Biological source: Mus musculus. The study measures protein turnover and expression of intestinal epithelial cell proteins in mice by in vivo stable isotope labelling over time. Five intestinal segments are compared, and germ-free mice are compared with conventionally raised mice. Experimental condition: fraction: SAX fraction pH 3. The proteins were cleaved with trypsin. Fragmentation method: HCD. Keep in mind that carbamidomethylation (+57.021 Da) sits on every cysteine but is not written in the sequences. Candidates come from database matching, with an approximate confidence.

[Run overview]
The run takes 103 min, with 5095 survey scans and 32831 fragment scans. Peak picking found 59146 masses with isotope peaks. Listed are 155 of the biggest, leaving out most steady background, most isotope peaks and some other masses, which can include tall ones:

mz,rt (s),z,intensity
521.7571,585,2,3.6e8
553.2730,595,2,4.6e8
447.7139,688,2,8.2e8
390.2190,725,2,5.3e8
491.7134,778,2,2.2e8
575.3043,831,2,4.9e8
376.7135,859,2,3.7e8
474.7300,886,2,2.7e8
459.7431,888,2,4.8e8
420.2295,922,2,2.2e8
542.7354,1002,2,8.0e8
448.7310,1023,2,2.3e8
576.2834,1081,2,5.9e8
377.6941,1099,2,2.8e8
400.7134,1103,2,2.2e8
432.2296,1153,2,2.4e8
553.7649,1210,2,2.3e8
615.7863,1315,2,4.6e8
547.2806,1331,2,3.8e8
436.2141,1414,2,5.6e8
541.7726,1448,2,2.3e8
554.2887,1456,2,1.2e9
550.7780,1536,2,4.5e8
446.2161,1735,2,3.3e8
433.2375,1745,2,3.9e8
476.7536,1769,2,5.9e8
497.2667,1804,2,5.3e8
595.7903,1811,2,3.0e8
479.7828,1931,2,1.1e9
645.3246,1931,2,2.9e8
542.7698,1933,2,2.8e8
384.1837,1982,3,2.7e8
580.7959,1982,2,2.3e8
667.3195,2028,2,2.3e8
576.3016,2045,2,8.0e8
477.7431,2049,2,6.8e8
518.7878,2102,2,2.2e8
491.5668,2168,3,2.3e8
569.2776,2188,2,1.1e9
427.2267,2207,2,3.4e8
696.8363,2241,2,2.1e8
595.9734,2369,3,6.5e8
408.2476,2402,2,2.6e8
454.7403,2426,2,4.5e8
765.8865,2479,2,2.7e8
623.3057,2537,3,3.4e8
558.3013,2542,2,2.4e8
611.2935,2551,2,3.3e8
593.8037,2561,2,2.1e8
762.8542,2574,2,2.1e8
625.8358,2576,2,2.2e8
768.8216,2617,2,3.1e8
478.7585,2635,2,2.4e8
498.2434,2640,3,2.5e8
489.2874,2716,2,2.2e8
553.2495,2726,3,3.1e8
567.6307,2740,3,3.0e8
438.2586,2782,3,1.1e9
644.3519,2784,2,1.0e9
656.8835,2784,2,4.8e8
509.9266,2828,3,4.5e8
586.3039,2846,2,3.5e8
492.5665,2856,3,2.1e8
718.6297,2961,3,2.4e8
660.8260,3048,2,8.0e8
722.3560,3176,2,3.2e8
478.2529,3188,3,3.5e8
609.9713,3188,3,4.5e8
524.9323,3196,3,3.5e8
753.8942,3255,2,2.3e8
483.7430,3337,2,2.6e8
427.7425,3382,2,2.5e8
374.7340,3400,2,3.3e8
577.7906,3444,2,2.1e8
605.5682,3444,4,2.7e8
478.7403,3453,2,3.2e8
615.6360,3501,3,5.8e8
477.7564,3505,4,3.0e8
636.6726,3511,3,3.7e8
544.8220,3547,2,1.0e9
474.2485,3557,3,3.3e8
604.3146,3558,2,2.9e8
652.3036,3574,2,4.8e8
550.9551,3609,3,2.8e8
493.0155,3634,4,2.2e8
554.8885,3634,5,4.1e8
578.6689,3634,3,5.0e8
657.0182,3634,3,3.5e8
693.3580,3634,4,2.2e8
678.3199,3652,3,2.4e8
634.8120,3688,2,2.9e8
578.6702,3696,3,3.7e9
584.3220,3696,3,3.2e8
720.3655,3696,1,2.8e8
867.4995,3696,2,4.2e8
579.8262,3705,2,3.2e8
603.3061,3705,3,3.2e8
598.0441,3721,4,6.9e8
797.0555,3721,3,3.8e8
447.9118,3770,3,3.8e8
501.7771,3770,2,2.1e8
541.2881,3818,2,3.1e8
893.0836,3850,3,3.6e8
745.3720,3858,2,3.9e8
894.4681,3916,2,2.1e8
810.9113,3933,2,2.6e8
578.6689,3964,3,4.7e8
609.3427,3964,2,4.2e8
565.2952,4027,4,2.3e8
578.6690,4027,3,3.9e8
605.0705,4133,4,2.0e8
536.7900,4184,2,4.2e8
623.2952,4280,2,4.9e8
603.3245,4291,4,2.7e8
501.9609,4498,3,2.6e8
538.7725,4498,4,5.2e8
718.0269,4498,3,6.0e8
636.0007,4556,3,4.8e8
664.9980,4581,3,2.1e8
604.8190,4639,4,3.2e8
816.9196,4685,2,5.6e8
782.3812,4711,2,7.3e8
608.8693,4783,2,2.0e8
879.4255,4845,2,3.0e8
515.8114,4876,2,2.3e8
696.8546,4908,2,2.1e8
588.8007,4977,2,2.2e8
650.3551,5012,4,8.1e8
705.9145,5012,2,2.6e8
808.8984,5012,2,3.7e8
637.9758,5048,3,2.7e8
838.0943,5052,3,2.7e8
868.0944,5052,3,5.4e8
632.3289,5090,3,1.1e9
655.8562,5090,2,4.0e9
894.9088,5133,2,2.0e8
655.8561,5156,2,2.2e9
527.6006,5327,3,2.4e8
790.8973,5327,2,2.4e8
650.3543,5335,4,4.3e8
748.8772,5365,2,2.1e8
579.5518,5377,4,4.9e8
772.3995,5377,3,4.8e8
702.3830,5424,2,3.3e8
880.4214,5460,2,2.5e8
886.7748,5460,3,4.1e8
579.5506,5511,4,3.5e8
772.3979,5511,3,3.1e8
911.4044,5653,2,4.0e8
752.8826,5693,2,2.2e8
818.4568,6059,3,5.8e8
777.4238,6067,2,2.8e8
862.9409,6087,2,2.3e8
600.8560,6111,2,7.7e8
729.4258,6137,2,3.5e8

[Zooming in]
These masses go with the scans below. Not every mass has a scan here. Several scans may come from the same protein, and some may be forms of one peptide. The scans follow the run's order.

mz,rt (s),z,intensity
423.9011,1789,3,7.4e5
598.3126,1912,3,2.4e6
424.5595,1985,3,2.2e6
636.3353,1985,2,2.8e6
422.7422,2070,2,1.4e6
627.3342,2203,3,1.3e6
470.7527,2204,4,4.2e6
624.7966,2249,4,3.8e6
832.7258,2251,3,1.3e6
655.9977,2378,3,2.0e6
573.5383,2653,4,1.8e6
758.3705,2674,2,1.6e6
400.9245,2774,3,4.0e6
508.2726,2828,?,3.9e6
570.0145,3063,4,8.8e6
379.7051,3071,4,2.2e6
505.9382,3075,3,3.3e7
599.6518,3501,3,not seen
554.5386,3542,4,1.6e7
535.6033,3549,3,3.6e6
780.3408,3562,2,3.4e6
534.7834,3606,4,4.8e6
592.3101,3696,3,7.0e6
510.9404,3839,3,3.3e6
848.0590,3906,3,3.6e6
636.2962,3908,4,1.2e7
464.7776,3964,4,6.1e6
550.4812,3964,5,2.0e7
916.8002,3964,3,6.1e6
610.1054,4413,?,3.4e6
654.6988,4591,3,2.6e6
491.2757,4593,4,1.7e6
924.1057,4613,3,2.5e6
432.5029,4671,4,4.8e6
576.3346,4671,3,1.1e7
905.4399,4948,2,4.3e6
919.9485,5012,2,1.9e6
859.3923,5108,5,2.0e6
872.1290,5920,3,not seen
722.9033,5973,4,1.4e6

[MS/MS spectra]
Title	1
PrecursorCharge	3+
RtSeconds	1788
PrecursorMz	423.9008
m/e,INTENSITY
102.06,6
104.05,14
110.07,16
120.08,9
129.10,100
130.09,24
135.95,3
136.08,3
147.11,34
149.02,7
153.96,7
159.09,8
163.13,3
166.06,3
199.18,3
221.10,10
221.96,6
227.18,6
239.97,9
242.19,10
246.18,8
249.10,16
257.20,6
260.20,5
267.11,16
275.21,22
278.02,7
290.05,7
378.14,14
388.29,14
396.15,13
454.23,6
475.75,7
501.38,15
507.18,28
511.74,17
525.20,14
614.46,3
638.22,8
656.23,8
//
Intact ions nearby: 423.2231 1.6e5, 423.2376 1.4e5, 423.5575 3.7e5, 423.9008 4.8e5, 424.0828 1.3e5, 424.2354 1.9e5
Assignments: 147.11 -> y1, 275.21 -> y2, 388.29 -> y3, 501.38 -> y4, 614.46 -> y5, 267.11 -> b2, 396.15 -> b3, 525.20 -> b4, 656.23 -> b5, 129.10 -> y1-H2O, 130.09 -> y1-NH3, 257.20 -> y2-H2O, 249.10 -> b2-H2O, 378.14 -> b3-H2O, 507.18 -> b4-H2O, 638.22 -> b5-H2O, 102.06 -> a1, 199.18 -> internal-LL-CO, 227.18 -> internal-LL, 242.19 -> internal-LK, 104.05 -> imm(M), 110.07 -> imm(H)
Suggested sequence: EHEEMLLLKK (99%)
From: Butyrophilin-like protein 1 (Btnl1, Q7TST0)

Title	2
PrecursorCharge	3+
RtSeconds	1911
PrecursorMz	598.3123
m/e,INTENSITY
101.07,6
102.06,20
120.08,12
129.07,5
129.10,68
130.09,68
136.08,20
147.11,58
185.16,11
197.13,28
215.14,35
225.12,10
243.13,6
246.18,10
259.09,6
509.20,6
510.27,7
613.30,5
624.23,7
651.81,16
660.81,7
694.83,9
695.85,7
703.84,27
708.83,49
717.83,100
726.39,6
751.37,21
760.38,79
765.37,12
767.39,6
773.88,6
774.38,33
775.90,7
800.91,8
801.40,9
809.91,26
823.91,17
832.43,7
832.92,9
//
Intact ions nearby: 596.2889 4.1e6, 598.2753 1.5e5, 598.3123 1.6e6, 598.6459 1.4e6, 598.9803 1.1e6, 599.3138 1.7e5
Assignments: 147.11 -> y1, 246.18 -> y2, 775.90 -> y12(2+), 243.13 -> b2, 660.81 -> b10(2+), 717.83 -> b11(2+), 774.38 -> b12(2+), 823.91 -> b13(2+), 129.10 -> y1-H2O, 130.09 -> y1-NH3, 767.39 -> y12-NH3(2+), 225.12 -> b2-H2O, 651.81 -> b10-H2O(2+), 708.83 -> b11-H2O(2+), 765.37 -> b12-H2O(2+), 102.06 -> a1, 215.14 -> a2, 259.09 -> internal-EE, 101.07 -> imm(Q), 136.08 -> imm(Y)
Suggested sequence: ELEEERSRYQNLVK (90%)
From: Unconventional myosin-Vb (Myo5b, P21271)

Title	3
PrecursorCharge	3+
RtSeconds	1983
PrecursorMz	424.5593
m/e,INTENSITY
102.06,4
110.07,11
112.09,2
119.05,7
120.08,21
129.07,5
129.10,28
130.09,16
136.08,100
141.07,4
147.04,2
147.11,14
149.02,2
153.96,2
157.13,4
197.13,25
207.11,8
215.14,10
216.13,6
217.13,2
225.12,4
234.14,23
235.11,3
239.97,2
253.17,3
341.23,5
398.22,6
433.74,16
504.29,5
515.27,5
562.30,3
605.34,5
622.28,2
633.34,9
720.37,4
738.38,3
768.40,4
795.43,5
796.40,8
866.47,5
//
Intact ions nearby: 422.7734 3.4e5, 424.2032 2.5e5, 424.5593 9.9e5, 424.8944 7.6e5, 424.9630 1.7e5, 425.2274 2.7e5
Assignments: 147.11 -> y1, 234.14 -> y2, 795.43 -> y6, 398.22 -> y6(2+), 866.47 -> y7, 433.74 -> y7(2+), 515.27 -> y8(2+), 129.10 -> y1-H2O, 130.09 -> y1-NH3, 216.13 -> y2-H2O, 225.12 -> b2-H2O, 102.06 -> a1, 215.14 -> a2, 207.11 -> internal-YA-CO, 235.11 -> internal-YA, 341.23 -> internal-ALR, 504.29 -> internal-YALR, 562.30 -> internal-LRYE, 112.09 -> imm(R-NH3), 136.08 -> imm(Y)
Suggested sequence: ELYALRYESK (99%)
From: Proteasome inhibitor PI31 subunit (Psmf1, Q8BHL8)

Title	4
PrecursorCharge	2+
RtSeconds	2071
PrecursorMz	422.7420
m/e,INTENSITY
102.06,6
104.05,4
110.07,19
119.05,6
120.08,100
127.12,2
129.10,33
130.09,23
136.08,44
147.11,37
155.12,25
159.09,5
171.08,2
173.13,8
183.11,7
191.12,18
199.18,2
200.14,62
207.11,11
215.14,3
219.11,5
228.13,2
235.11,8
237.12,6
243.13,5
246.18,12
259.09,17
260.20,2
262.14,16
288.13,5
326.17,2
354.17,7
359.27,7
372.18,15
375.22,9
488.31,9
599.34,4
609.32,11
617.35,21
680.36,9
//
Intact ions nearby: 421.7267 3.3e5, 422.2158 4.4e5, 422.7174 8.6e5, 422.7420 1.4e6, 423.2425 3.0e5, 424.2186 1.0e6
Assignments: 147.11 -> y1, 260.20 -> y2, 359.27 -> y3, 488.31 -> y4, 617.35 -> y5, 228.13 -> b2, 129.10 -> y1-H2O, 130.09 -> y1-NH3, 599.34 -> y5-H2O, 680.36 -> b6-H2O, 200.14 -> a2, 354.17 -> internal-LEE-H2O, 372.18 -> internal-LEE, 102.06 -> imm(E)
Suggested sequence: NLEEVIK (85%); or NILEEVK (10%)
From: Retinaldehyde dehydrogenase 3 (Aldh1a3, Q9JHW9)

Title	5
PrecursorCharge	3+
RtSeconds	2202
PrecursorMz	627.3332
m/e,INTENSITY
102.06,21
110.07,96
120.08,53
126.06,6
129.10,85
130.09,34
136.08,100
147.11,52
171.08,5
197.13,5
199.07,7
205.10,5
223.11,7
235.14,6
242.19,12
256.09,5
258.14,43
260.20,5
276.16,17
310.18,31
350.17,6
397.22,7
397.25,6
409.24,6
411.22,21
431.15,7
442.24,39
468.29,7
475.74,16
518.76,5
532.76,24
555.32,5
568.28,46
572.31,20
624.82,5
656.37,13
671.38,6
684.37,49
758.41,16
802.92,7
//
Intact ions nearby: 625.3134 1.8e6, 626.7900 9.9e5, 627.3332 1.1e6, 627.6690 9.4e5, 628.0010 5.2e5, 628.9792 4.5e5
Assignments: 147.11 -> y1, 276.16 -> y2, 442.24 -> b4, 555.32 -> b5, 684.37 -> b6, 411.22 -> b7(2+), 475.74 -> b8(2+), 532.76 -> b9(2+), 568.28 -> b10(2+), 624.82 -> b11(2+), 802.92 -> b14(2+), 129.10 -> y1-H2O, 130.09 -> y1-NH3, 258.14 -> y2-H2O, 120.08 -> b2-NH3(2+), 656.37 -> a6, 242.19 -> internal-LK, 102.06 -> imm(E), 110.07 -> imm(H)
Suggested sequence: RVADLEHENALLKDEK (99%)
From: Unconventional myosin-Vb (Myo5b, P21271)

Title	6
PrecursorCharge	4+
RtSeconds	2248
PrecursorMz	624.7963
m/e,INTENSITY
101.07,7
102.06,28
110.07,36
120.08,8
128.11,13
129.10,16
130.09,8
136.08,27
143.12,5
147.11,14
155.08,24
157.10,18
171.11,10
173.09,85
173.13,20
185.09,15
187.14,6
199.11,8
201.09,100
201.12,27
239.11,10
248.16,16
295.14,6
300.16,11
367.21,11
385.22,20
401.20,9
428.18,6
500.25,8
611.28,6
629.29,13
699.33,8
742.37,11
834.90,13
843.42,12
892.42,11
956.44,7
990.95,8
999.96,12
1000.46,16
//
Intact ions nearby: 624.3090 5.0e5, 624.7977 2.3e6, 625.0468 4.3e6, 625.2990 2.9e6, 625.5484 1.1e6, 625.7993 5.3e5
Assignments: 147.11 -> y1, 248.16 -> y2, 385.22 -> y3, 500.25 -> y4, 629.29 -> y5, 742.37 -> y6, 843.42 -> y7, 834.90 -> y14(2+), 892.42 -> y15(2+), 956.44 -> y16(2+), 999.96 -> y17(2+), 699.33 -> y18(3+), 201.09 -> b2, 300.16 -> b3, 401.20 -> b4, 129.10 -> y1-H2O, 130.09 -> y1-NH3, 367.21 -> y3-H2O, 611.28 -> y5-H2O, 990.95 -> y17-H2O(2+), 173.09 -> a2, 157.10 -> internal-PS-CO, 171.11 -> internal-TP-CO, 173.13 -> internal-VT-CO, 185.09 -> internal-PS, 199.11 -> internal-TP, 201.12 -> internal-VT, 239.11 -> internal-HT, 428.18 -> internal-PSQD, 101.07 -> imm(Q), 102.06 -> imm(E), 110.07 -> imm(H), 120.08 -> imm(F), 136.08 -> imm(Y), 1000.46 -> y17(2+) 13C
Suggested sequence: AEVTPSQDGNRTFSYTLEDHTK (99%)
From: Kelch-like ECH-associated protein 1 (Keap1, Q9Z2X8)

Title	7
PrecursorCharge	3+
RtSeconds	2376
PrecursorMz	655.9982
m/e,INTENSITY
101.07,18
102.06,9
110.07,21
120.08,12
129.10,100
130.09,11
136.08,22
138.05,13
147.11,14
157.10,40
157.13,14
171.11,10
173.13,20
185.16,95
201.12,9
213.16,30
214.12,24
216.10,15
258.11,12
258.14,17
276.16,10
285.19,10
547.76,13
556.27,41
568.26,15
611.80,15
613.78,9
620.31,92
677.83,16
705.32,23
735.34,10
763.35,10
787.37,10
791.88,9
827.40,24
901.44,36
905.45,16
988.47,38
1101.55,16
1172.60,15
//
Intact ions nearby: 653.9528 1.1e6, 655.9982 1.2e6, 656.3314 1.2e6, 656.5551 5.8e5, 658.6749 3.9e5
Assignments: 147.11 -> y1, 620.31 -> y9(2+), 677.83 -> y10(2+), 735.34 -> y11(2+), 791.88 -> y12(2+), 827.40 -> y13(2+), 905.45 -> y15(2+), 157.10 -> b2, 214.12 -> b3, 130.09 -> y1-NH3, 611.80 -> y9-NH3(2+), 901.44 -> b16-H2O(2+), 129.10 -> a2, 171.11 -> internal-VA, 102.06 -> imm(E), 136.08 -> imm(Y)
Suggested sequence: GVGVALDDPYENYRRNK (99%)
From: Calcium homeostasis endoplasmic reticulum protein (Cherp, Q8CGZ0)

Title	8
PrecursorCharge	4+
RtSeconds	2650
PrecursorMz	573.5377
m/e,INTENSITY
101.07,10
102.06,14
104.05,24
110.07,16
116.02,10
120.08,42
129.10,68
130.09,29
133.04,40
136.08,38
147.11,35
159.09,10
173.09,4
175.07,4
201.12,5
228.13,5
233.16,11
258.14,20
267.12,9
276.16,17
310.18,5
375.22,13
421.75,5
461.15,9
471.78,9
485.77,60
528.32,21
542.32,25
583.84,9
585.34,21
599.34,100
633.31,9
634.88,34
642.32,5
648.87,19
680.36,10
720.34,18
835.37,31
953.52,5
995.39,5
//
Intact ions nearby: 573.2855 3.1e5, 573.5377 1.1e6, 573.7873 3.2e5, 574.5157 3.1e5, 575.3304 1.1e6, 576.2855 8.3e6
Assignments: 147.11 -> y1, 276.16 -> y2, 375.22 -> y3, 633.31 -> y5, 720.34 -> y6, 835.37 -> y7, 995.39 -> y8, 421.75 -> b7(2+), 485.77 -> b8(2+), 542.32 -> b9(2+), 599.34 -> b10(2+), 648.87 -> b11(2+), 129.10 -> y1-H2O, 130.09 -> y1-NH3, 258.14 -> y2-H2O, 953.52 -> b8-NH3, 175.07 -> a2, 228.13 -> internal-LN, 461.15 -> internal-N[Deamidated]SEE, 101.07 -> imm(Q), 102.06 -> imm(E), 133.04 -> imm(C(cam))
Suggested sequence: SDRLRTIQLNVCN[Deamidated]SEEVEK (99%)
From: D-beta-hydroxybutyrate dehydrogenase, mitochondrial (Bdh1, Q80XN0)

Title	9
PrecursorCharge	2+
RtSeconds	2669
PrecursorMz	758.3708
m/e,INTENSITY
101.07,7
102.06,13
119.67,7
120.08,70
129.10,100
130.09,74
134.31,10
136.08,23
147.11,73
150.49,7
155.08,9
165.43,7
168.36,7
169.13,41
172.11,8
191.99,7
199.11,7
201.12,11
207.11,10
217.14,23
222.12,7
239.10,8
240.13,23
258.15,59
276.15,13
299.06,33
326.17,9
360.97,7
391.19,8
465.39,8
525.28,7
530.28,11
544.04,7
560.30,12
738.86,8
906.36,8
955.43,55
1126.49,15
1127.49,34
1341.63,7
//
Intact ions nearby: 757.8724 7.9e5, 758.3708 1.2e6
Assignments: 147.11 -> y1, 276.15 -> y2, 560.30 -> y5, 530.28 -> b4, 955.43 -> b7, 1126.49 -> b9, 129.10 -> y1-H2O, 130.09 -> y1-NH3, 258.15 -> y2-H2O, 217.14 -> a2, 102.06 -> imm(E), 120.08 -> imm(F), 136.08 -> imm(Y), 1127.49 -> b9 13C
Suggested sequence: LMERYFDGNLEK as its M+1 isotope (90%)
From: E3 ubiquitin-protein ligase ARIH1 (Arih1, Q9Z1K5)

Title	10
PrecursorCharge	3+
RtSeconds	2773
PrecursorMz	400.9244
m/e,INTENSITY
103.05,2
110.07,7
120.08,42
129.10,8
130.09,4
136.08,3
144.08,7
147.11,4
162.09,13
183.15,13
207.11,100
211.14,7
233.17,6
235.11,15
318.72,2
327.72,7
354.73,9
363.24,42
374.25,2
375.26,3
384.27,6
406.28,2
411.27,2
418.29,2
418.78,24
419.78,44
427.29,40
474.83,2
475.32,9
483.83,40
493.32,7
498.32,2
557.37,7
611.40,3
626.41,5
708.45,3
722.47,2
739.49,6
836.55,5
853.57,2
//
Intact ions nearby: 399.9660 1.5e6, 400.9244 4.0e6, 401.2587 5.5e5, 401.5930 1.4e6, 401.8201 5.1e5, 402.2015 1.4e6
Assignments: 147.11 -> y1, 374.25 -> y3, 853.57 -> y7, 427.29 -> y7(2+), 483.83 -> y8(2+), 557.37 -> y9(2+), 235.11 -> b2, 129.10 -> y1-H2O, 130.09 -> y1-NH3, 626.41 -> y5-NH3, 739.49 -> y6-NH3, 836.55 -> y7-NH3, 418.78 -> y7-NH3(2+), 475.32 -> y8-NH3(2+), 207.11 -> a2, 183.15 -> internal-LP-CO, 211.14 -> internal-LP, 120.08 -> imm(F)
Suggested sequence: SFLPLLRRAK (99%)
From: D-beta-hydroxybutyrate dehydrogenase, mitochondrial (Bdh1, Q80XN0)

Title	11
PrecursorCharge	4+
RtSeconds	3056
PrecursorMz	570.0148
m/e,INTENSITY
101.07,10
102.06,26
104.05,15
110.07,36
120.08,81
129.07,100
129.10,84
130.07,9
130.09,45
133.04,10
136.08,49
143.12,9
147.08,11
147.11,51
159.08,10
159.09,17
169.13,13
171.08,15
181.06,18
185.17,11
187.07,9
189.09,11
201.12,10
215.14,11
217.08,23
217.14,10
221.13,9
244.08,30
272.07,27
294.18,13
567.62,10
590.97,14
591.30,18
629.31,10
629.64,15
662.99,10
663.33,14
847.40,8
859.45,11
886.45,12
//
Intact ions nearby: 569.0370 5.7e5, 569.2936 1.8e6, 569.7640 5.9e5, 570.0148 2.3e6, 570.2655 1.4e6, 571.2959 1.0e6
Assignments: 147.11 -> y1, 294.18 -> y2, 859.45 -> y7, 590.97 -> y15(3+), 629.31 -> y16(3+), 662.99 -> y17(3+), 129.10 -> y1-H2O, 130.09 -> y1-NH3, 272.07 -> b2-H2O, 102.06 -> a1, 159.08 -> internal-GT, 187.07 -> internal-DA, 189.09 -> internal-TD-CO, 217.08 -> internal-TD, 104.05 -> imm(M), 110.07 -> imm(H), 120.08 -> imm(F), 133.04 -> imm(C(cam)), 136.08 -> imm(Y), 591.30 -> y15(3+) 13C, 629.64 -> y16(3+) 13C, 663.33 -> y17(3+) 13C
Suggested sequence: ECTDAAMRAFTYGTRHNFK as its M+1 isotope (90%)
From: Anoctamin-10 (Ano10, Q8BH79)

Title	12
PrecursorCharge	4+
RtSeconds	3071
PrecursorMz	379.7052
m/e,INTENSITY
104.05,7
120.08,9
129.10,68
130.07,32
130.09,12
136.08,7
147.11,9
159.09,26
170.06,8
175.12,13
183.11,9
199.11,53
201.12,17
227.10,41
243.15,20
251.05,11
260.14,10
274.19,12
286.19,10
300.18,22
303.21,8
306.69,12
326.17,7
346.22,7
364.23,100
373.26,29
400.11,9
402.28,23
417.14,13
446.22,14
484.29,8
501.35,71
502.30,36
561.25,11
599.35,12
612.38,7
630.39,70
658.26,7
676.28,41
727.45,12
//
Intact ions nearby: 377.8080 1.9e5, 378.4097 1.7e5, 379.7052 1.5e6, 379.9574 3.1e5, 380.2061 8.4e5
Assignments: 147.11 -> y1, 303.21 -> y2, 402.28 -> y3, 501.35 -> y4, 630.39 -> y5, 727.45 -> y6, 364.23 -> y6(2+), 243.15 -> y6(3+), 260.14 -> b2, 446.22 -> b3, 561.25 -> b4, 676.28 -> b5, 129.10 -> y1-H2O, 130.09 -> y1-NH3, 286.19 -> y2-NH3, 612.38 -> y5-H2O, 306.69 -> y5-H2O(2+), 658.26 -> b5-H2O, 199.11 -> internal-PE-CO, 227.10 -> internal-PE, 326.17 -> internal-DLP, 417.14 -> internal-WDD, 484.29 -> internal-EVVR, 104.05 -> imm(M), 159.09 -> imm(W)
Suggested sequence: KMWDDLPEVVRK (99%)
From: D-beta-hydroxybutyrate dehydrogenase, mitochondrial (Bdh1, Q80XN0)

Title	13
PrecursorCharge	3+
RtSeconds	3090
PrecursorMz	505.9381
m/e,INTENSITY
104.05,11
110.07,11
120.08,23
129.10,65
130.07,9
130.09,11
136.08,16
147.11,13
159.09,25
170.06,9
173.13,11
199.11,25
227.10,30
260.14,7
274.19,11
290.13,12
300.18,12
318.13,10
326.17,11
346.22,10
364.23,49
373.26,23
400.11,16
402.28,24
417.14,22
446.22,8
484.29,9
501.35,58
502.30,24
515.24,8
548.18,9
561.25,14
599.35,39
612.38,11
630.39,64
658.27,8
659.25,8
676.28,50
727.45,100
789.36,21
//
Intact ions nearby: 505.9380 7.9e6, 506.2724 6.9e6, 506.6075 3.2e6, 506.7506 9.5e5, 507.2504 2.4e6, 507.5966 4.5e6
Same neutral mass as scan 12, at another charge and at about the same time. Recurring here: that scan's b4, b5, y1, y3, y4, y5, y6 and y6(2+).
Assignments: 147.11 -> y1, 402.28 -> y3, 501.35 -> y4, 630.39 -> y5, 727.45 -> y6, 364.23 -> y6(2+), 260.14 -> b2, 446.22 -> b3, 561.25 -> b4, 676.28 -> b5, 789.36 -> b6, 129.10 -> y1-H2O, 130.09 -> y1-NH3, 612.38 -> y5-H2O, 658.27 -> b5-H2O, 659.25 -> b5-NH3, 199.11 -> internal-PE-CO, 227.10 -> internal-PE, 290.13 -> internal-MW-CO, 318.13 -> internal-MW, 326.17 -> internal-DLP, 417.14 -> internal-WDD, 484.29 -> internal-EVVR, 548.18 -> internal-MWDD, 104.05 -> imm(M), 159.09 -> imm(W)
Suggested sequence: KMWDDLPEVVRK (99%)
From: D-beta-hydroxybutyrate dehydrogenase, mitochondrial (Bdh1, Q80XN0)

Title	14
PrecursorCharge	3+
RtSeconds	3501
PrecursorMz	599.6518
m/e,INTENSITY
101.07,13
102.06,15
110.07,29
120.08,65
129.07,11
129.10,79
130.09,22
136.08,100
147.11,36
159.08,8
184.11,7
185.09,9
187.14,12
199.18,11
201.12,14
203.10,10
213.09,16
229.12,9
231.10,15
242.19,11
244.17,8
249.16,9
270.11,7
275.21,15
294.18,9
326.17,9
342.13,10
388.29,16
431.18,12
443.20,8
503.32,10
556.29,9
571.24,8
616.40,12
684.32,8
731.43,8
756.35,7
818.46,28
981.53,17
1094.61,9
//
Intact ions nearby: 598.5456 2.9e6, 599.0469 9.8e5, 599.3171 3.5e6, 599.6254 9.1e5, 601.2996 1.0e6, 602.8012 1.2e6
Assignments: none made
Suggested sequence: no peptide assigned

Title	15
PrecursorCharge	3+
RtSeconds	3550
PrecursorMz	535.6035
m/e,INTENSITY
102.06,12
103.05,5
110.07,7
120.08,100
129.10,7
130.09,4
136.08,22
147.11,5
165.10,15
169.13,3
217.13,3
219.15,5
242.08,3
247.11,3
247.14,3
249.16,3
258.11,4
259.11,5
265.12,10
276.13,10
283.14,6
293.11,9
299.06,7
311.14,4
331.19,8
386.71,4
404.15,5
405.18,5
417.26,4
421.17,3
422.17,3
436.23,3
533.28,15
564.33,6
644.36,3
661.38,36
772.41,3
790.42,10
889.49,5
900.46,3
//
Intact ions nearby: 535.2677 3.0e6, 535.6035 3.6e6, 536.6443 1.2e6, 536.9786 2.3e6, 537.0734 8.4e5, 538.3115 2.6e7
Assignments: 147.11 -> y1, 417.26 -> y3, 564.33 -> y4, 661.38 -> y5, 331.19 -> y5(2+), 790.42 -> y6, 889.49 -> y7, 276.13 -> b2, 405.18 -> b3, 129.10 -> y1-H2O, 130.09 -> y1-NH3, 772.41 -> y6-H2O, 386.71 -> y6-H2O(2+), 259.11 -> b2-NH3, 219.15 -> internal-FV-CO, 247.14 -> internal-FV, 258.11 -> internal-QE, 265.12 -> internal-EY-CO, 283.14 -> internal-YF-CO, 293.11 -> internal-EY, 311.14 -> internal-YF, 421.17 -> internal-QEY, 102.06 -> imm(E), 120.08 -> imm(F), 136.08 -> imm(Y)
Suggested sequence: FQEYFVEPFNRK as its M+1 isotope (99%)
From: Neurobeachin like 1 (Nbeal1, E9PYP2)

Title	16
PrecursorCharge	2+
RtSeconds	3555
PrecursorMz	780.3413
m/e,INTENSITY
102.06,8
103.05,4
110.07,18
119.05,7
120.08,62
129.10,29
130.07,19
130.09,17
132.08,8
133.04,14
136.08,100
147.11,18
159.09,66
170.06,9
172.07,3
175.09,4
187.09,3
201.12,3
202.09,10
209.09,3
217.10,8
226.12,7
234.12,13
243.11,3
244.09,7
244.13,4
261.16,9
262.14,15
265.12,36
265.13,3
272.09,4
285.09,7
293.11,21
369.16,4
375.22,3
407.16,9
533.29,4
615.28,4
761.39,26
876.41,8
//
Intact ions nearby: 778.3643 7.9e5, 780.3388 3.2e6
Assignments: 147.11 -> y1, 262.14 -> y2, 375.22 -> y3, 533.29 -> y5, 761.39 -> y7, 876.41 -> y8, 293.11 -> b2, 407.16 -> b3, 129.10 -> y1-H2O, 130.09 -> y1-NH3, 244.13 -> y2-H2O, 265.12 -> a2, 244.09 -> internal-EN, 615.28 -> internal-PMGTID, 102.06 -> imm(E), 120.08 -> imm(F), 136.08 -> imm(Y)
Suggested sequence: YENFEDPMGTIDK as its M+1 isotope (99%)
From: Neurobeachin like 1 (Nbeal1, E9PYP2)

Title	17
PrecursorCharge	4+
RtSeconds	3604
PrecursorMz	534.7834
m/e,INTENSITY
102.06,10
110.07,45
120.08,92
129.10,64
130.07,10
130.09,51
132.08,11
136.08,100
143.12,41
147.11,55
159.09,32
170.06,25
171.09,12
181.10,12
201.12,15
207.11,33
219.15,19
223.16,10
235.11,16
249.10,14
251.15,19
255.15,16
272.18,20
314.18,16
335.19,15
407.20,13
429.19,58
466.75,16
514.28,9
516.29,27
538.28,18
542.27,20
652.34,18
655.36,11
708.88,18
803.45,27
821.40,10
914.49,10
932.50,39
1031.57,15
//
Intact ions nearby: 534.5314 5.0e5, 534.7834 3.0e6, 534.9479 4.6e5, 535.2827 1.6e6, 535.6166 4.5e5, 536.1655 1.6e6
Assignments: 147.11 -> y1, 803.45 -> y6, 932.50 -> y7, 466.75 -> y7(2+), 1031.57 -> y8, 516.29 -> y8(2+), 429.19 -> b3, 542.27 -> b4, 655.36 -> b5, 129.10 -> y1-H2O, 130.09 -> y1-NH3, 914.49 -> y7-H2O, 514.28 -> a4, 207.11 -> internal-SF-CO, 223.16 -> internal-HL-CO, 235.11 -> internal-SF, 251.15 -> internal-HL, 102.06 -> imm(E), 110.07 -> imm(H), 120.08 -> imm(F), 136.08 -> imm(Y)
Suggested sequence: YQHLITNSFVECNRLLK as its M+1 isotope (90%)
From: E3 ubiquitin-protein ligase ARIH1 (Arih1, Q9Z1K5)

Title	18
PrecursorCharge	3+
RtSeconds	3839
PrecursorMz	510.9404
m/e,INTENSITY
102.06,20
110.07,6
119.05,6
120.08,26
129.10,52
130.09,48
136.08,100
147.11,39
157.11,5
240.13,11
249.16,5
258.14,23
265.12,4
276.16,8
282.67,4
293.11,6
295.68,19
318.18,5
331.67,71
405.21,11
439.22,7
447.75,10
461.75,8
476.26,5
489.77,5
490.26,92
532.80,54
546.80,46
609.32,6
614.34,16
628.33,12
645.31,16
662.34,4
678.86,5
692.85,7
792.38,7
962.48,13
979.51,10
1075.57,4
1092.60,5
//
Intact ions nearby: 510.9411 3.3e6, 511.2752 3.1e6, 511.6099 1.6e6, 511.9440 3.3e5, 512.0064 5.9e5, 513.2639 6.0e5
Assignments: 147.11 -> y1, 276.16 -> y2, 439.22 -> y3, 609.32 -> y5, 157.11 -> b2(2+), 662.34 -> b5, 331.67 -> b5(2+), 405.21 -> b6(2+), 461.75 -> b7(2+), 979.51 -> b8, 490.26 -> b8(2+), 1092.60 -> b9, 546.80 -> b9(2+), 628.33 -> b10(2+), 692.85 -> b11(2+), 129.10 -> y1-H2O, 130.09 -> y1-NH3, 258.14 -> y2-H2O, 678.86 -> y11-H2O(2+), 645.31 -> b5-NH3, 792.38 -> b6-NH3, 962.48 -> b8-NH3, 1075.57 -> b9-NH3, 265.12 -> internal-YE-CO, 293.11 -> internal-YE, 318.18 -> internal-FLG, 102.06 -> imm(E), 120.08 -> imm(F), 136.08 -> imm(Y)
Suggested sequence: RRFSDFLGLYEK (99%)
From: Sorting nexin-1 (Snx1, Q9WV80)

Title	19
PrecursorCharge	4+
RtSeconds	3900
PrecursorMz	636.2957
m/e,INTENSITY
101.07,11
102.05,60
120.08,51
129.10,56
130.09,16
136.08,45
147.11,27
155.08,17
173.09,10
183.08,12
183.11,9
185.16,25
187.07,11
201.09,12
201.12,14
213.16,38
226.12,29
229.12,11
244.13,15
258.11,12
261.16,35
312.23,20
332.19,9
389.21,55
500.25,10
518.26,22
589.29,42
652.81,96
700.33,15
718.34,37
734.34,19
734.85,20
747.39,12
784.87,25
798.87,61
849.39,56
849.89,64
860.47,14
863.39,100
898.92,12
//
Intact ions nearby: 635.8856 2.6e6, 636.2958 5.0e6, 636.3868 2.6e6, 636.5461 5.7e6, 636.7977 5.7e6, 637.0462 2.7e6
Assignments: 147.11 -> y1, 261.16 -> y2, 332.19 -> y3, 389.21 -> y4, 518.26 -> y5, 589.29 -> y6, 718.34 -> y7, 652.81 -> b10(2+), 734.34 -> b11(2+), 798.87 -> b12(2+), 863.39 -> b13(2+), 129.10 -> y1-H2O, 130.09 -> y1-NH3, 244.13 -> y2-NH3, 500.25 -> y5-H2O, 700.33 -> y7-H2O, 229.12 -> b4-H2O(2+), 173.09 -> internal-EA-CO, 183.08 -> internal-EA-H2O, 187.07 -> internal-EG, 201.09 -> internal-EA, 258.11 -> internal-AEG, 102.05 -> imm(E), 120.08 -> imm(F), 136.08 -> imm(Y), 734.85 -> b11(2+) 13C
Suggested sequence: FGRNFFTRYDYEEVEAEGANK (99%)
From: Phosphoglucomutase-1 (Pgm1, Q9D0F9)

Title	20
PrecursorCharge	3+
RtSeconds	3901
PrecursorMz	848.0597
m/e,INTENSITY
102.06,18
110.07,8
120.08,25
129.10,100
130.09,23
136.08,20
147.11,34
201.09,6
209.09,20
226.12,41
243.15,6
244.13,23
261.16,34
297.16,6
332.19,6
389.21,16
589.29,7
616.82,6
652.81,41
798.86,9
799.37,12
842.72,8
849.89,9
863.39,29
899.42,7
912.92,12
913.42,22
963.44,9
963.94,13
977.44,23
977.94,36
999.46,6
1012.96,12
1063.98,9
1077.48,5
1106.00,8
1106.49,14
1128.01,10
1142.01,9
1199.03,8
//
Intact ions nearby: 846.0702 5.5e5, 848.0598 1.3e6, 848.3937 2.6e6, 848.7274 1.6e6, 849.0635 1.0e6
The same neutral mass as scan 19, at another charge and at about the same time. Recurring here: scan 19's b10(2+), b12(2+), b13(2+), y1, y2, y3, y4 and y6.
Assignments: 147.11 -> y1, 261.16 -> y2, 332.19 -> y3, 389.21 -> y4, 589.29 -> y6, 652.81 -> b10(2+), 798.86 -> b12(2+), 863.39 -> b13(2+), 912.92 -> b14(2+), 977.44 -> b15(2+), 1012.96 -> b16(2+), 1077.48 -> b17(2+), 1106.00 -> b18(2+), 129.10 -> y1-H2O, 130.09 -> y1-NH3, 243.15 -> y2-H2O, 244.13 -> y2-NH3, 201.09 -> internal-EA, 102.06 -> imm(E), 120.08 -> imm(F), 136.08 -> imm(Y), 799.37 -> b12(2+) 13C, 913.42 -> b14(2+) 13C, 977.94 -> b15(2+) 13C, 1106.49 -> b18(2+) 13C
Suggested sequence: FGRNFFTRYDYEEVEAEGANK (99%)
From: Phosphoglucomutase-1 (Pgm1, Q9D0F9)

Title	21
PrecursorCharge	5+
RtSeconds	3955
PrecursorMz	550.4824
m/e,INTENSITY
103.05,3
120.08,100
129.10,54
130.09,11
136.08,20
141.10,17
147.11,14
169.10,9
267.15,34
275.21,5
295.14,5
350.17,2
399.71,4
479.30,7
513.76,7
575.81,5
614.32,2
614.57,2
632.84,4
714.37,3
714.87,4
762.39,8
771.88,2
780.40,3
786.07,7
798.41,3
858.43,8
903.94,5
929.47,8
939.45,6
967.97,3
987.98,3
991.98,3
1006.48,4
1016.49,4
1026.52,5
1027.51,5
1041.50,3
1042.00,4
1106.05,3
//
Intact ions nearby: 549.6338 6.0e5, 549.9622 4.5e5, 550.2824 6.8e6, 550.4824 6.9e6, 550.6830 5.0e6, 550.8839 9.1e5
Assignments: 147.11 -> y1, 632.84 -> y11(2+), 129.10 -> b2(2+), 939.45 -> b8, 130.09 -> y1-NH3
Suggested sequence: KKTHEDAEAICSLCTSLSTQQIVK as its M+1 isotope (60%)
From: Unconventional myosin-Vb (Myo5b, P21271), if the peptide is right

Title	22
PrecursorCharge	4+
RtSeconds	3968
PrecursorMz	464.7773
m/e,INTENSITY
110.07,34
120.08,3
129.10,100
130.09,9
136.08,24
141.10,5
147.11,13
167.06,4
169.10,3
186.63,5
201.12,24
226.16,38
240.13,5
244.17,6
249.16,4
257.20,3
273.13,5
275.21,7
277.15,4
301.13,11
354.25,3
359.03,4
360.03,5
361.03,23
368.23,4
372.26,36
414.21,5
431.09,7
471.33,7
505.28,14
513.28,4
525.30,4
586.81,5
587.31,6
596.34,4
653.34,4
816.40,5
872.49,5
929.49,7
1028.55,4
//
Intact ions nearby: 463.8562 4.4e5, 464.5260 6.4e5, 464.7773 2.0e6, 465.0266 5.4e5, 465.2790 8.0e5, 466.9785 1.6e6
Assignments: 147.11 -> y1, 275.21 -> y2, 372.26 -> y3, 186.63 -> y3(2+), 471.33 -> y4, 525.30 -> b5, 596.34 -> b6, 872.49 -> b8, 505.28 -> b9(2+), 586.81 -> b10(2+), 129.10 -> y1-H2O, 130.09 -> y1-NH3, 257.20 -> y2-H2O, 354.25 -> y3-H2O, 201.12 -> a2, 141.10 -> internal-PA-CO, 169.10 -> internal-PA, 226.16 -> internal-KP, 240.13 -> internal-PAA, 249.16 -> internal-LY-CO, 273.13 -> internal-YH-CO, 277.15 -> internal-LY, 301.13 -> internal-YH, 368.23 -> internal-KPAA, 414.21 -> internal-LYH, 513.28 -> internal-HYLV, 653.34 -> internal-PAALYH, 110.07 -> imm(H), 136.08 -> imm(Y), 587.31 -> b10(2+) 13C
Suggested sequence: DIKPAALYHYLVVPKK as its M+1 isotope (99%)
From: Adenosine 5'-monophosphoramidase HINT3 (Hint3, Q9CPS6)

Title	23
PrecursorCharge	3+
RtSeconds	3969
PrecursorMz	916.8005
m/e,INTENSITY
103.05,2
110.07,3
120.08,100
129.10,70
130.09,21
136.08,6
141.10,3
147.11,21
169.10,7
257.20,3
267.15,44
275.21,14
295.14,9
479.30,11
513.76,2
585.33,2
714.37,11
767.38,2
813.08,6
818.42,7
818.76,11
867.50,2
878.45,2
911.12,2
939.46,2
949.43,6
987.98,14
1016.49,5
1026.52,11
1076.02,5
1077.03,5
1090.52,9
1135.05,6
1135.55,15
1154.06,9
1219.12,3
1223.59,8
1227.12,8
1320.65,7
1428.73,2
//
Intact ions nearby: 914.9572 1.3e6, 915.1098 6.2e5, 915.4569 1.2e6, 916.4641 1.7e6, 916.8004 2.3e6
Assignments: 147.11 -> y1, 257.20 -> b2, 129.10 -> b2(2+), 939.46 -> b8, 1016.49 -> b18(2+), 130.09 -> y1-NH3, 110.07 -> imm(H)
Suggested sequence: KKTHEDAEAICSLCTSLSTQQIVK as its M+1 isotope (45%)
From: Unconventional myosin-Vb (Myo5b, P21271), if the peptide is right

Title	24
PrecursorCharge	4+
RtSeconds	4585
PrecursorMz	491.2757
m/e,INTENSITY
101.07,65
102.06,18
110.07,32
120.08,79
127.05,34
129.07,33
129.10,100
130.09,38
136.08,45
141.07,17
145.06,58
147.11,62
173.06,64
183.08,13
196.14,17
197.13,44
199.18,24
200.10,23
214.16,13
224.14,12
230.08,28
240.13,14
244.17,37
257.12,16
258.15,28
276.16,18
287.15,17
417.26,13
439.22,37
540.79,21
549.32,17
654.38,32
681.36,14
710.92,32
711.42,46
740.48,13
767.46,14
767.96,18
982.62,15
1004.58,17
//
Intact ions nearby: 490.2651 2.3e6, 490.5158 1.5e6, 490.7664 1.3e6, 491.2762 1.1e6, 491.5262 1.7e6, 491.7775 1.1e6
Assignments: 147.11 -> y1, 276.16 -> y2, 439.22 -> y3, 681.36 -> y5, 1004.58 -> y8, 654.38 -> y10(2+), 710.92 -> y11(2+), 767.46 -> y12(2+), 173.06 -> b2, 230.08 -> b3, 129.10 -> y1-H2O, 130.09 -> y1-NH3, 258.15 -> y2-H2O, 145.06 -> a2, 129.07 -> internal-GA, 200.10 -> internal-AQ, 257.12 -> internal-GAQ, 417.26 -> internal-LFR, 101.07 -> imm(Q), 102.06 -> imm(E), 120.08 -> imm(F), 136.08 -> imm(Y), 711.42 -> y11(2+) 13C, 767.96 -> y12(2+) 13C
Suggested sequence: DGGAQLLFRPLLNKYEK (99%)
From: Anoctamin-10 (Ano10, Q8BH79)

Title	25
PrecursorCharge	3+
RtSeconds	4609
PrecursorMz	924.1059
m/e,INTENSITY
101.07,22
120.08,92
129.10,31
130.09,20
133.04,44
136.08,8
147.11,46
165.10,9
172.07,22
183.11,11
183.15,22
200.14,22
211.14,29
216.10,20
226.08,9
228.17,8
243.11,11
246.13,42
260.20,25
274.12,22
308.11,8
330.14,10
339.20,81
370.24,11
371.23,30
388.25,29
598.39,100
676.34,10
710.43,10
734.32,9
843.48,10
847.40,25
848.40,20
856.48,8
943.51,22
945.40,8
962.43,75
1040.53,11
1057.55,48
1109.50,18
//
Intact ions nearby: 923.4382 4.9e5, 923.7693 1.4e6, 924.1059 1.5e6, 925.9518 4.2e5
Assignments: 147.11 -> y1, 260.20 -> y2, 388.25 -> y3, 598.39 -> y5, 856.48 -> y7, 943.51 -> y8, 1057.55 -> y9, 172.07 -> b2, 734.32 -> b7, 847.40 -> b8, 962.43 -> b9, 1109.50 -> b10, 129.10 -> y1-H2O, 130.09 -> y1-NH3, 370.24 -> y3-H2O, 371.23 -> y3-NH3, 1040.53 -> y9-NH3, 945.40 -> b9-NH3, 183.15 -> internal-PL-CO, 211.14 -> internal-PL, 216.10 -> internal-SQ, 243.11 -> internal-QN, 308.11 -> internal-FC, 330.14 -> internal-SQN, 339.20 -> internal-PLQ, 101.07 -> imm(Q), 120.08 -> imm(F), 133.04 -> imm(C(cam)), 136.08 -> imm(Y)
Suggested sequence: NGDGYRALDFCSQNINSEEPLQLK as its M+2 isotope (98%)
From: Butyrophilin-like protein 1 (Btnl1, Q7TST0)

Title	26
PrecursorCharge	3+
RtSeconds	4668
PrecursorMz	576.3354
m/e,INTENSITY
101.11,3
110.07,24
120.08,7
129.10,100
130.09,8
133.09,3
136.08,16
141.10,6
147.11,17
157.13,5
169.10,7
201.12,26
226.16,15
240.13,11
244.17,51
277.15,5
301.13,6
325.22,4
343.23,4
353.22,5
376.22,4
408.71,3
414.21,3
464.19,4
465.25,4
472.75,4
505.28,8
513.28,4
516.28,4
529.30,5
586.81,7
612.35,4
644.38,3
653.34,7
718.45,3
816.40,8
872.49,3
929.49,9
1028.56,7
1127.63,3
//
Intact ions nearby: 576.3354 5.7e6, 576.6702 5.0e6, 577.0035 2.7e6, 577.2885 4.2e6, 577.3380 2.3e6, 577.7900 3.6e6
Assignments: 147.11 -> y1, 244.17 -> y2, 343.23 -> y3, 718.45 -> y6, 872.49 -> b8, 505.28 -> b9(2+), 586.81 -> b10(2+), 129.10 -> y1-H2O, 130.09 -> y1-NH3, 226.16 -> y2-H2O, 325.22 -> y3-H2O, 201.12 -> a2, 240.13 -> internal-PAA, 353.22 -> internal-PAAL, 376.22 -> internal-YLV, 414.21 -> internal-LYH, 464.19 -> internal-YHY, 513.28 -> internal-HYLV, 516.28 -> internal-PAALY, 653.34 -> internal-PAALYH, 101.11 -> imm(K), 110.07 -> imm(H), 136.08 -> imm(Y)
Suggested sequence: DIKPAALYHYLVVPK (90%)
From: Adenosine 5'-monophosphoramidase HINT3 (Hint3, Q9CPS6)

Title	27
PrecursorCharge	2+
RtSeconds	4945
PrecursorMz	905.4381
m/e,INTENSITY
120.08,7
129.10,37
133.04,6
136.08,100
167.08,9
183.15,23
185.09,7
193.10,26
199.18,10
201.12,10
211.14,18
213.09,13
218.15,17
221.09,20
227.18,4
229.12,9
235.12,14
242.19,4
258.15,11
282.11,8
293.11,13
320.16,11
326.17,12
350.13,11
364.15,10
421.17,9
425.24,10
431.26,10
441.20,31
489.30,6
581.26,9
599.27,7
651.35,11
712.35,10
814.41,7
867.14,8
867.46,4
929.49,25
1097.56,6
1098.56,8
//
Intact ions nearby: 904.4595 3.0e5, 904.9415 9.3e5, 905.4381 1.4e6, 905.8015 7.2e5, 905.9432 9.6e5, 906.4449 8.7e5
Assignments: 218.15 -> y2, 489.30 -> y5, 929.49 -> y9, 320.16 -> b3, 201.12 -> y2-NH3, 129.10 -> a2, 326.17 -> internal-LPD, 350.13 -> internal-GYE, 364.15 -> internal-YEA, 421.17 -> internal-GYEA, 441.20 -> internal-PDLD, 599.27 -> internal-PDLDSA, 133.04 -> imm(C(cam)), 136.08 -> imm(Y)
Suggested sequence: VGYEACSLPDLDSALKA as its M+1 isotope (65%)
From: Organic solute transporter subunit alpha (Slc51a, Q8R000), if the peptide is right

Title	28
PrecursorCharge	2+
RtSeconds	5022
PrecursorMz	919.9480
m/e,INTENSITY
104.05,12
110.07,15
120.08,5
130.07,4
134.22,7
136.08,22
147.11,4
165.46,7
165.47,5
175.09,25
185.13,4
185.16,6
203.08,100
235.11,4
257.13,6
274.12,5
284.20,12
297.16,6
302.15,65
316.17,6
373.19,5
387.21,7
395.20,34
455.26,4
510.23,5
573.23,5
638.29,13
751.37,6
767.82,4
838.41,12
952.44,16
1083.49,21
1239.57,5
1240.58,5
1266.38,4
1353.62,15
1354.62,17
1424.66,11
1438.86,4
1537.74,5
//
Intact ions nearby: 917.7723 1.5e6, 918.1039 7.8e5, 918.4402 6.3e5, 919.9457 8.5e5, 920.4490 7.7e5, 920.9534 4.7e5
Assignments: 395.20 -> y3, 510.23 -> y4, 638.29 -> y5, 751.37 -> y6, 838.41 -> y7, 952.44 -> y8, 1083.49 -> y9, 1239.57 -> y11, 1353.62 -> y12, 1424.66 -> y13, 1537.74 -> y14, 203.08 -> b2, 302.15 -> b3, 175.09 -> a2, 185.13 -> internal-LA, 284.20 -> internal-AVL, 104.05 -> imm(M), 136.08 -> imm(Y), 1240.58 -> y11 13C, 1354.62 -> y12 13C
Suggested sequence: MAVLANGVMNSLQDRYG (99%)
From: ADP-ribosylation factor GTPase-activating protein 2 (Arfgap2, Q99K28)

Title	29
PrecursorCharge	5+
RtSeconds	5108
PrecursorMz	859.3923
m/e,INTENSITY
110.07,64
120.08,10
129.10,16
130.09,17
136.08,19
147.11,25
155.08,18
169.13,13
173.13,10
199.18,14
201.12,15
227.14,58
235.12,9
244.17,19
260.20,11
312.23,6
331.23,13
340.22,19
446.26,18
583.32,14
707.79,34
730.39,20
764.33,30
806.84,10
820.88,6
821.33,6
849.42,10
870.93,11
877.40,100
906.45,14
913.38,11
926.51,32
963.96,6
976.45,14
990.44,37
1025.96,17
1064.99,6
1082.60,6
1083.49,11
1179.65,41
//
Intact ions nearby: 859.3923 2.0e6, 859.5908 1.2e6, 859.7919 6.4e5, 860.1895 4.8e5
Assignments: 147.11 -> y1, 260.20 -> y2, 331.23 -> y3, 446.26 -> y4, 583.32 -> y5, 730.39 -> y6, 926.51 -> y8, 1082.60 -> y10, 1179.65 -> y11, 870.93 -> y15(2+), 906.45 -> y16(2+), 963.96 -> y17(2+), 1064.99 -> y19(2+), 227.14 -> b2, 340.22 -> b3, 877.40 -> b14(2+), 990.44 -> b16(2+), 1025.96 -> b17(2+), 129.10 -> y1-H2O, 130.09 -> y1-NH3, 312.23 -> a3, 155.08 -> internal-PG, 235.12 -> internal-HP, 110.07 -> imm(H), 120.08 -> imm(F), 136.08 -> imm(Y)
Suggested sequence: [Acetyl]-ALLCYNRGCGQRFDPEANSDDACTYHPGVPVFHDALK (99%)
From: Cysteine and histidine-rich domain-containing protein 1 (Chordc1, Q9D1P4)

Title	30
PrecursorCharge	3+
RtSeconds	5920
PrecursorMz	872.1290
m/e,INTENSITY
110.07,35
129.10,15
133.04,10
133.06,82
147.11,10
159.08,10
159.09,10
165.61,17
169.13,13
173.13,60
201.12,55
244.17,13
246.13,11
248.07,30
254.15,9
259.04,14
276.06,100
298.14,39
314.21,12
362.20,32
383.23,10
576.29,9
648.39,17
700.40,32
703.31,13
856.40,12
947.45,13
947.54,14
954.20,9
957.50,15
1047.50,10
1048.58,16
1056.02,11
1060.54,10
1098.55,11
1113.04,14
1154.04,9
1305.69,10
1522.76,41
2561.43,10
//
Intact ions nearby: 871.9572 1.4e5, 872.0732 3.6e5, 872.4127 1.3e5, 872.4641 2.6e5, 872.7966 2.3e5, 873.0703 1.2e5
Assignments: 147.11 -> y1, 362.20 -> y3, 700.40 -> y7, 947.45 -> y9, 1060.54 -> y10, 201.12 -> b2, 314.21 -> b3, 957.50 -> b17(2+), 129.10 -> y1-H2O, 173.13 -> a2, 298.14 -> internal-PEA, 133.04 -> imm(C(cam))
Suggested sequence: TVIASILERCPEAIICSPAAVNTK as its M+1 isotope (90%)
From: Transcription termination factor 2, mitochondrial (Mterf2, Q8BKY8)

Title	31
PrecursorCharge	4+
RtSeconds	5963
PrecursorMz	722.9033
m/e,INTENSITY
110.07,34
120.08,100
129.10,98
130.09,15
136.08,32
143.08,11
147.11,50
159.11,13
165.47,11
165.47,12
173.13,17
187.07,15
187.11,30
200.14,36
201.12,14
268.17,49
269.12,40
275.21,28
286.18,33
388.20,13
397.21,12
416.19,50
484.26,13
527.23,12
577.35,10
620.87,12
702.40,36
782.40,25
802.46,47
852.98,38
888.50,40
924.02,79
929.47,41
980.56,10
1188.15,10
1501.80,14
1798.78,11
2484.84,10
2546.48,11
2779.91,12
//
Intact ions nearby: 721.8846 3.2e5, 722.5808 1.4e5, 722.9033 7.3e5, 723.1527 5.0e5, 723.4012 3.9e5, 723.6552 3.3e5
Assignments: 147.11 -> y1, 275.21 -> y2, 577.35 -> y10(2+), 620.87 -> y11(2+), 702.40 -> y12(2+), 802.46 -> y14(2+), 852.98 -> y15(2+), 888.50 -> y16(2+), 924.02 -> y17(2+), 980.56 -> y18(2+), 1188.15 -> y22(2+), 187.11 -> b2, 286.18 -> b3, 782.40 -> b8, 929.47 -> b9, 129.10 -> y1-H2O, 130.09 -> y1-NH3, 268.17 -> b3-H2O, 159.11 -> a2, 143.08 -> internal-AA, 173.13 -> internal-SL-CO, 200.14 -> internal-AK, 201.12 -> internal-SL, 269.12 -> internal-PGN, 416.19 -> internal-PGNF, 120.08 -> imm(F), 136.08 -> imm(Y)
Suggested sequence: VSVVEPGNFIAATSLYSPERIQAIAKK (99%)
From: D-beta-hydroxybutyrate dehydrogenase, mitochondrial (Bdh1, Q80XN0)

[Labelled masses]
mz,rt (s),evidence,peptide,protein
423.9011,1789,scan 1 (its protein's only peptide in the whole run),EHEEMLLLKK,Btnl1 (rests on one peptide)
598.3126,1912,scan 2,ELEEERSRYQNLVK,Myo5b
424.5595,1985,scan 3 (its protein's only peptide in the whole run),ELYALRYESK,Psmf1 (rests on one peptide)
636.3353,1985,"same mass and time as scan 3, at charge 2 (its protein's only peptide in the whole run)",ELYALRYESK,Psmf1 (rests on one peptide)
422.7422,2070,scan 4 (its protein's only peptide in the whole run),NLEEVIK,Aldh1a3 (rests on one peptide)
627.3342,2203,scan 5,RVADLEHENALLKDEK,Myo5b
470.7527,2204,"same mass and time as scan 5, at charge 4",RVADLEHENALLKDEK,Myo5b
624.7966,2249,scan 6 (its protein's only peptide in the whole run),AEVTPSQDGNRTFSYTLEDHTK,Keap1 (rests on one peptide)
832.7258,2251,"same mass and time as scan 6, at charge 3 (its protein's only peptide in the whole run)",AEVTPSQDGNRTFSYTLEDHTK,Keap1 (rests on one peptide)
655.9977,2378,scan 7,GVGVALDDPYENYRRNK,Cherp
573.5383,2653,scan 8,SDRLRTIQLNVCN[Deamidated]SEEVEK,Bdh1
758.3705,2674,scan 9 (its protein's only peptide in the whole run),LMERYFDGNLEK as its M+1 isotope,Arih1 (rests on one peptide)
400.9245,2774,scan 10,SFLPLLRRAK,Bdh1
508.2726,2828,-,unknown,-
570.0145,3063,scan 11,ECTDAAMRAFTYGTRHNFK as its M+1 isotope,Ano10
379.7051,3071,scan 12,KMWDDLPEVVRK,Bdh1
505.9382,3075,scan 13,KMWDDLPEVVRK,Bdh1
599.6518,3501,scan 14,unknown,-
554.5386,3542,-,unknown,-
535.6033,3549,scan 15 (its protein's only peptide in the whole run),FQEYFVEPFNRK as its M+1 isotope,Nbeal1 (rests on one peptide)
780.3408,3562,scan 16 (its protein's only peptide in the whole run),YENFEDPMGTIDK as its M+1 isotope,Nbeal1 (rests on one peptide)
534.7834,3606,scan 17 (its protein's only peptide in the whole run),YQHLITNSFVECNRLLK as its M+1 isotope,Arih1 (rests on one peptide)
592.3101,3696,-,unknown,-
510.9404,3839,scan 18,RRFSDFLGLYEK,Snx1
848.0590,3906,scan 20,FGRNFFTRYDYEEVEAEGANK,Pgm1
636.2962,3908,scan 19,FGRNFFTRYDYEEVEAEGANK,Pgm1
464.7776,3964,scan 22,DIKPAALYHYLVVPKK as its M+1 isotope,Hint3
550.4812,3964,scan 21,KKTHEDAEAICSLCTSLSTQQIVK as its M+1 isotope (uncertain),"Myo5b, if the peptide is right"
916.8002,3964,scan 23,KKTHEDAEAICSLCTSLSTQQIVK as its M+1 isotope (only a guess),"Myo5b, if the peptide is right"
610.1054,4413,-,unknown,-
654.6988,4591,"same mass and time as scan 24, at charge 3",DGGAQLLFRPLLNKYEK,Ano10
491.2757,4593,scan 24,DGGAQLLFRPLLNKYEK,Ano10
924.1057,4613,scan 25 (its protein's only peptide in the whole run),NGDGYRALDFCSQNINSEEPLQLK as its M+2 isotope,Btnl1 (rests on one peptide)
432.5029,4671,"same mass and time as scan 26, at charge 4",DIKPAALYHYLVVPK,Hint3
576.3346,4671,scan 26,DIKPAALYHYLVVPK,Hint3
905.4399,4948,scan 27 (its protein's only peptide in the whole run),VGYEACSLPDLDSALKA as its M+1 isotope (uncertain),"Slc51a, if the peptide is right (rests on one peptide)"
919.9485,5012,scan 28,MAVLANGVMNSLQDRYG,Arfgap2
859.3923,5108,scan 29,[Acetyl]-ALLCYNRGCGQRFDPEANSDDACTYHPGVPVFHDALK,Chordc1
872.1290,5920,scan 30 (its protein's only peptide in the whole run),TVIASILERCPEAIICSPAAVNTK as its M+1 isotope,Mterf2 (rests on one peptide)
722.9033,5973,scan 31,VSVVEPGNFIAATSLYSPERIQAIAKK,Bdh1

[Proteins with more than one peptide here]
- Scans 1 and 25: 2 peptides of Butyrophilin-like protein 1 (Btnl1, Q7TST0). These scans cover residues 288-297 and 429-452 of its 509 residues.
- Scans 2 and 5: 2 peptides of Unconventional myosin-Vb (Myo5b, P21271). These scans cover residues 1017-1032 and 1061-1074 of its 1818 residues. Scans 21 and 23 may belong here too.
- Scans 8, 10, 12, 13 and 31: 4 peptides of D-beta-hydroxybutyrate dehydrogenase, mitochondrial (Bdh1, Q80XN0). These scans cover residues 104-122, 178-187 and 233-270 of its 343 residues.
- Scans 9 and 17: 2 peptides of E3 ubiquitin-protein ligase ARIH1 (Arih1, Q9Z1K5). These scans cover residues 143-154 and 256-272 of its 555 residues.
- Scans 11 and 24: 2 peptides of Anoctamin-10 (Ano10, Q8BH79). These scans cover residues 45-61 and 91-109 of its 659 residues.
- Scans 15 and 16: 2 peptides of Neurobeachin like 1 (Nbeal1, E9PYP2). These scans cover residues 1733-1744 and 2074-2086 of its 2688 residues.
- Scans 22 and 26: 2 peptides of Adenosine 5'-monophosphoramidase HINT3 (Hint3, Q9CPS6). These scans cover residues 59-74 of its 165 residues.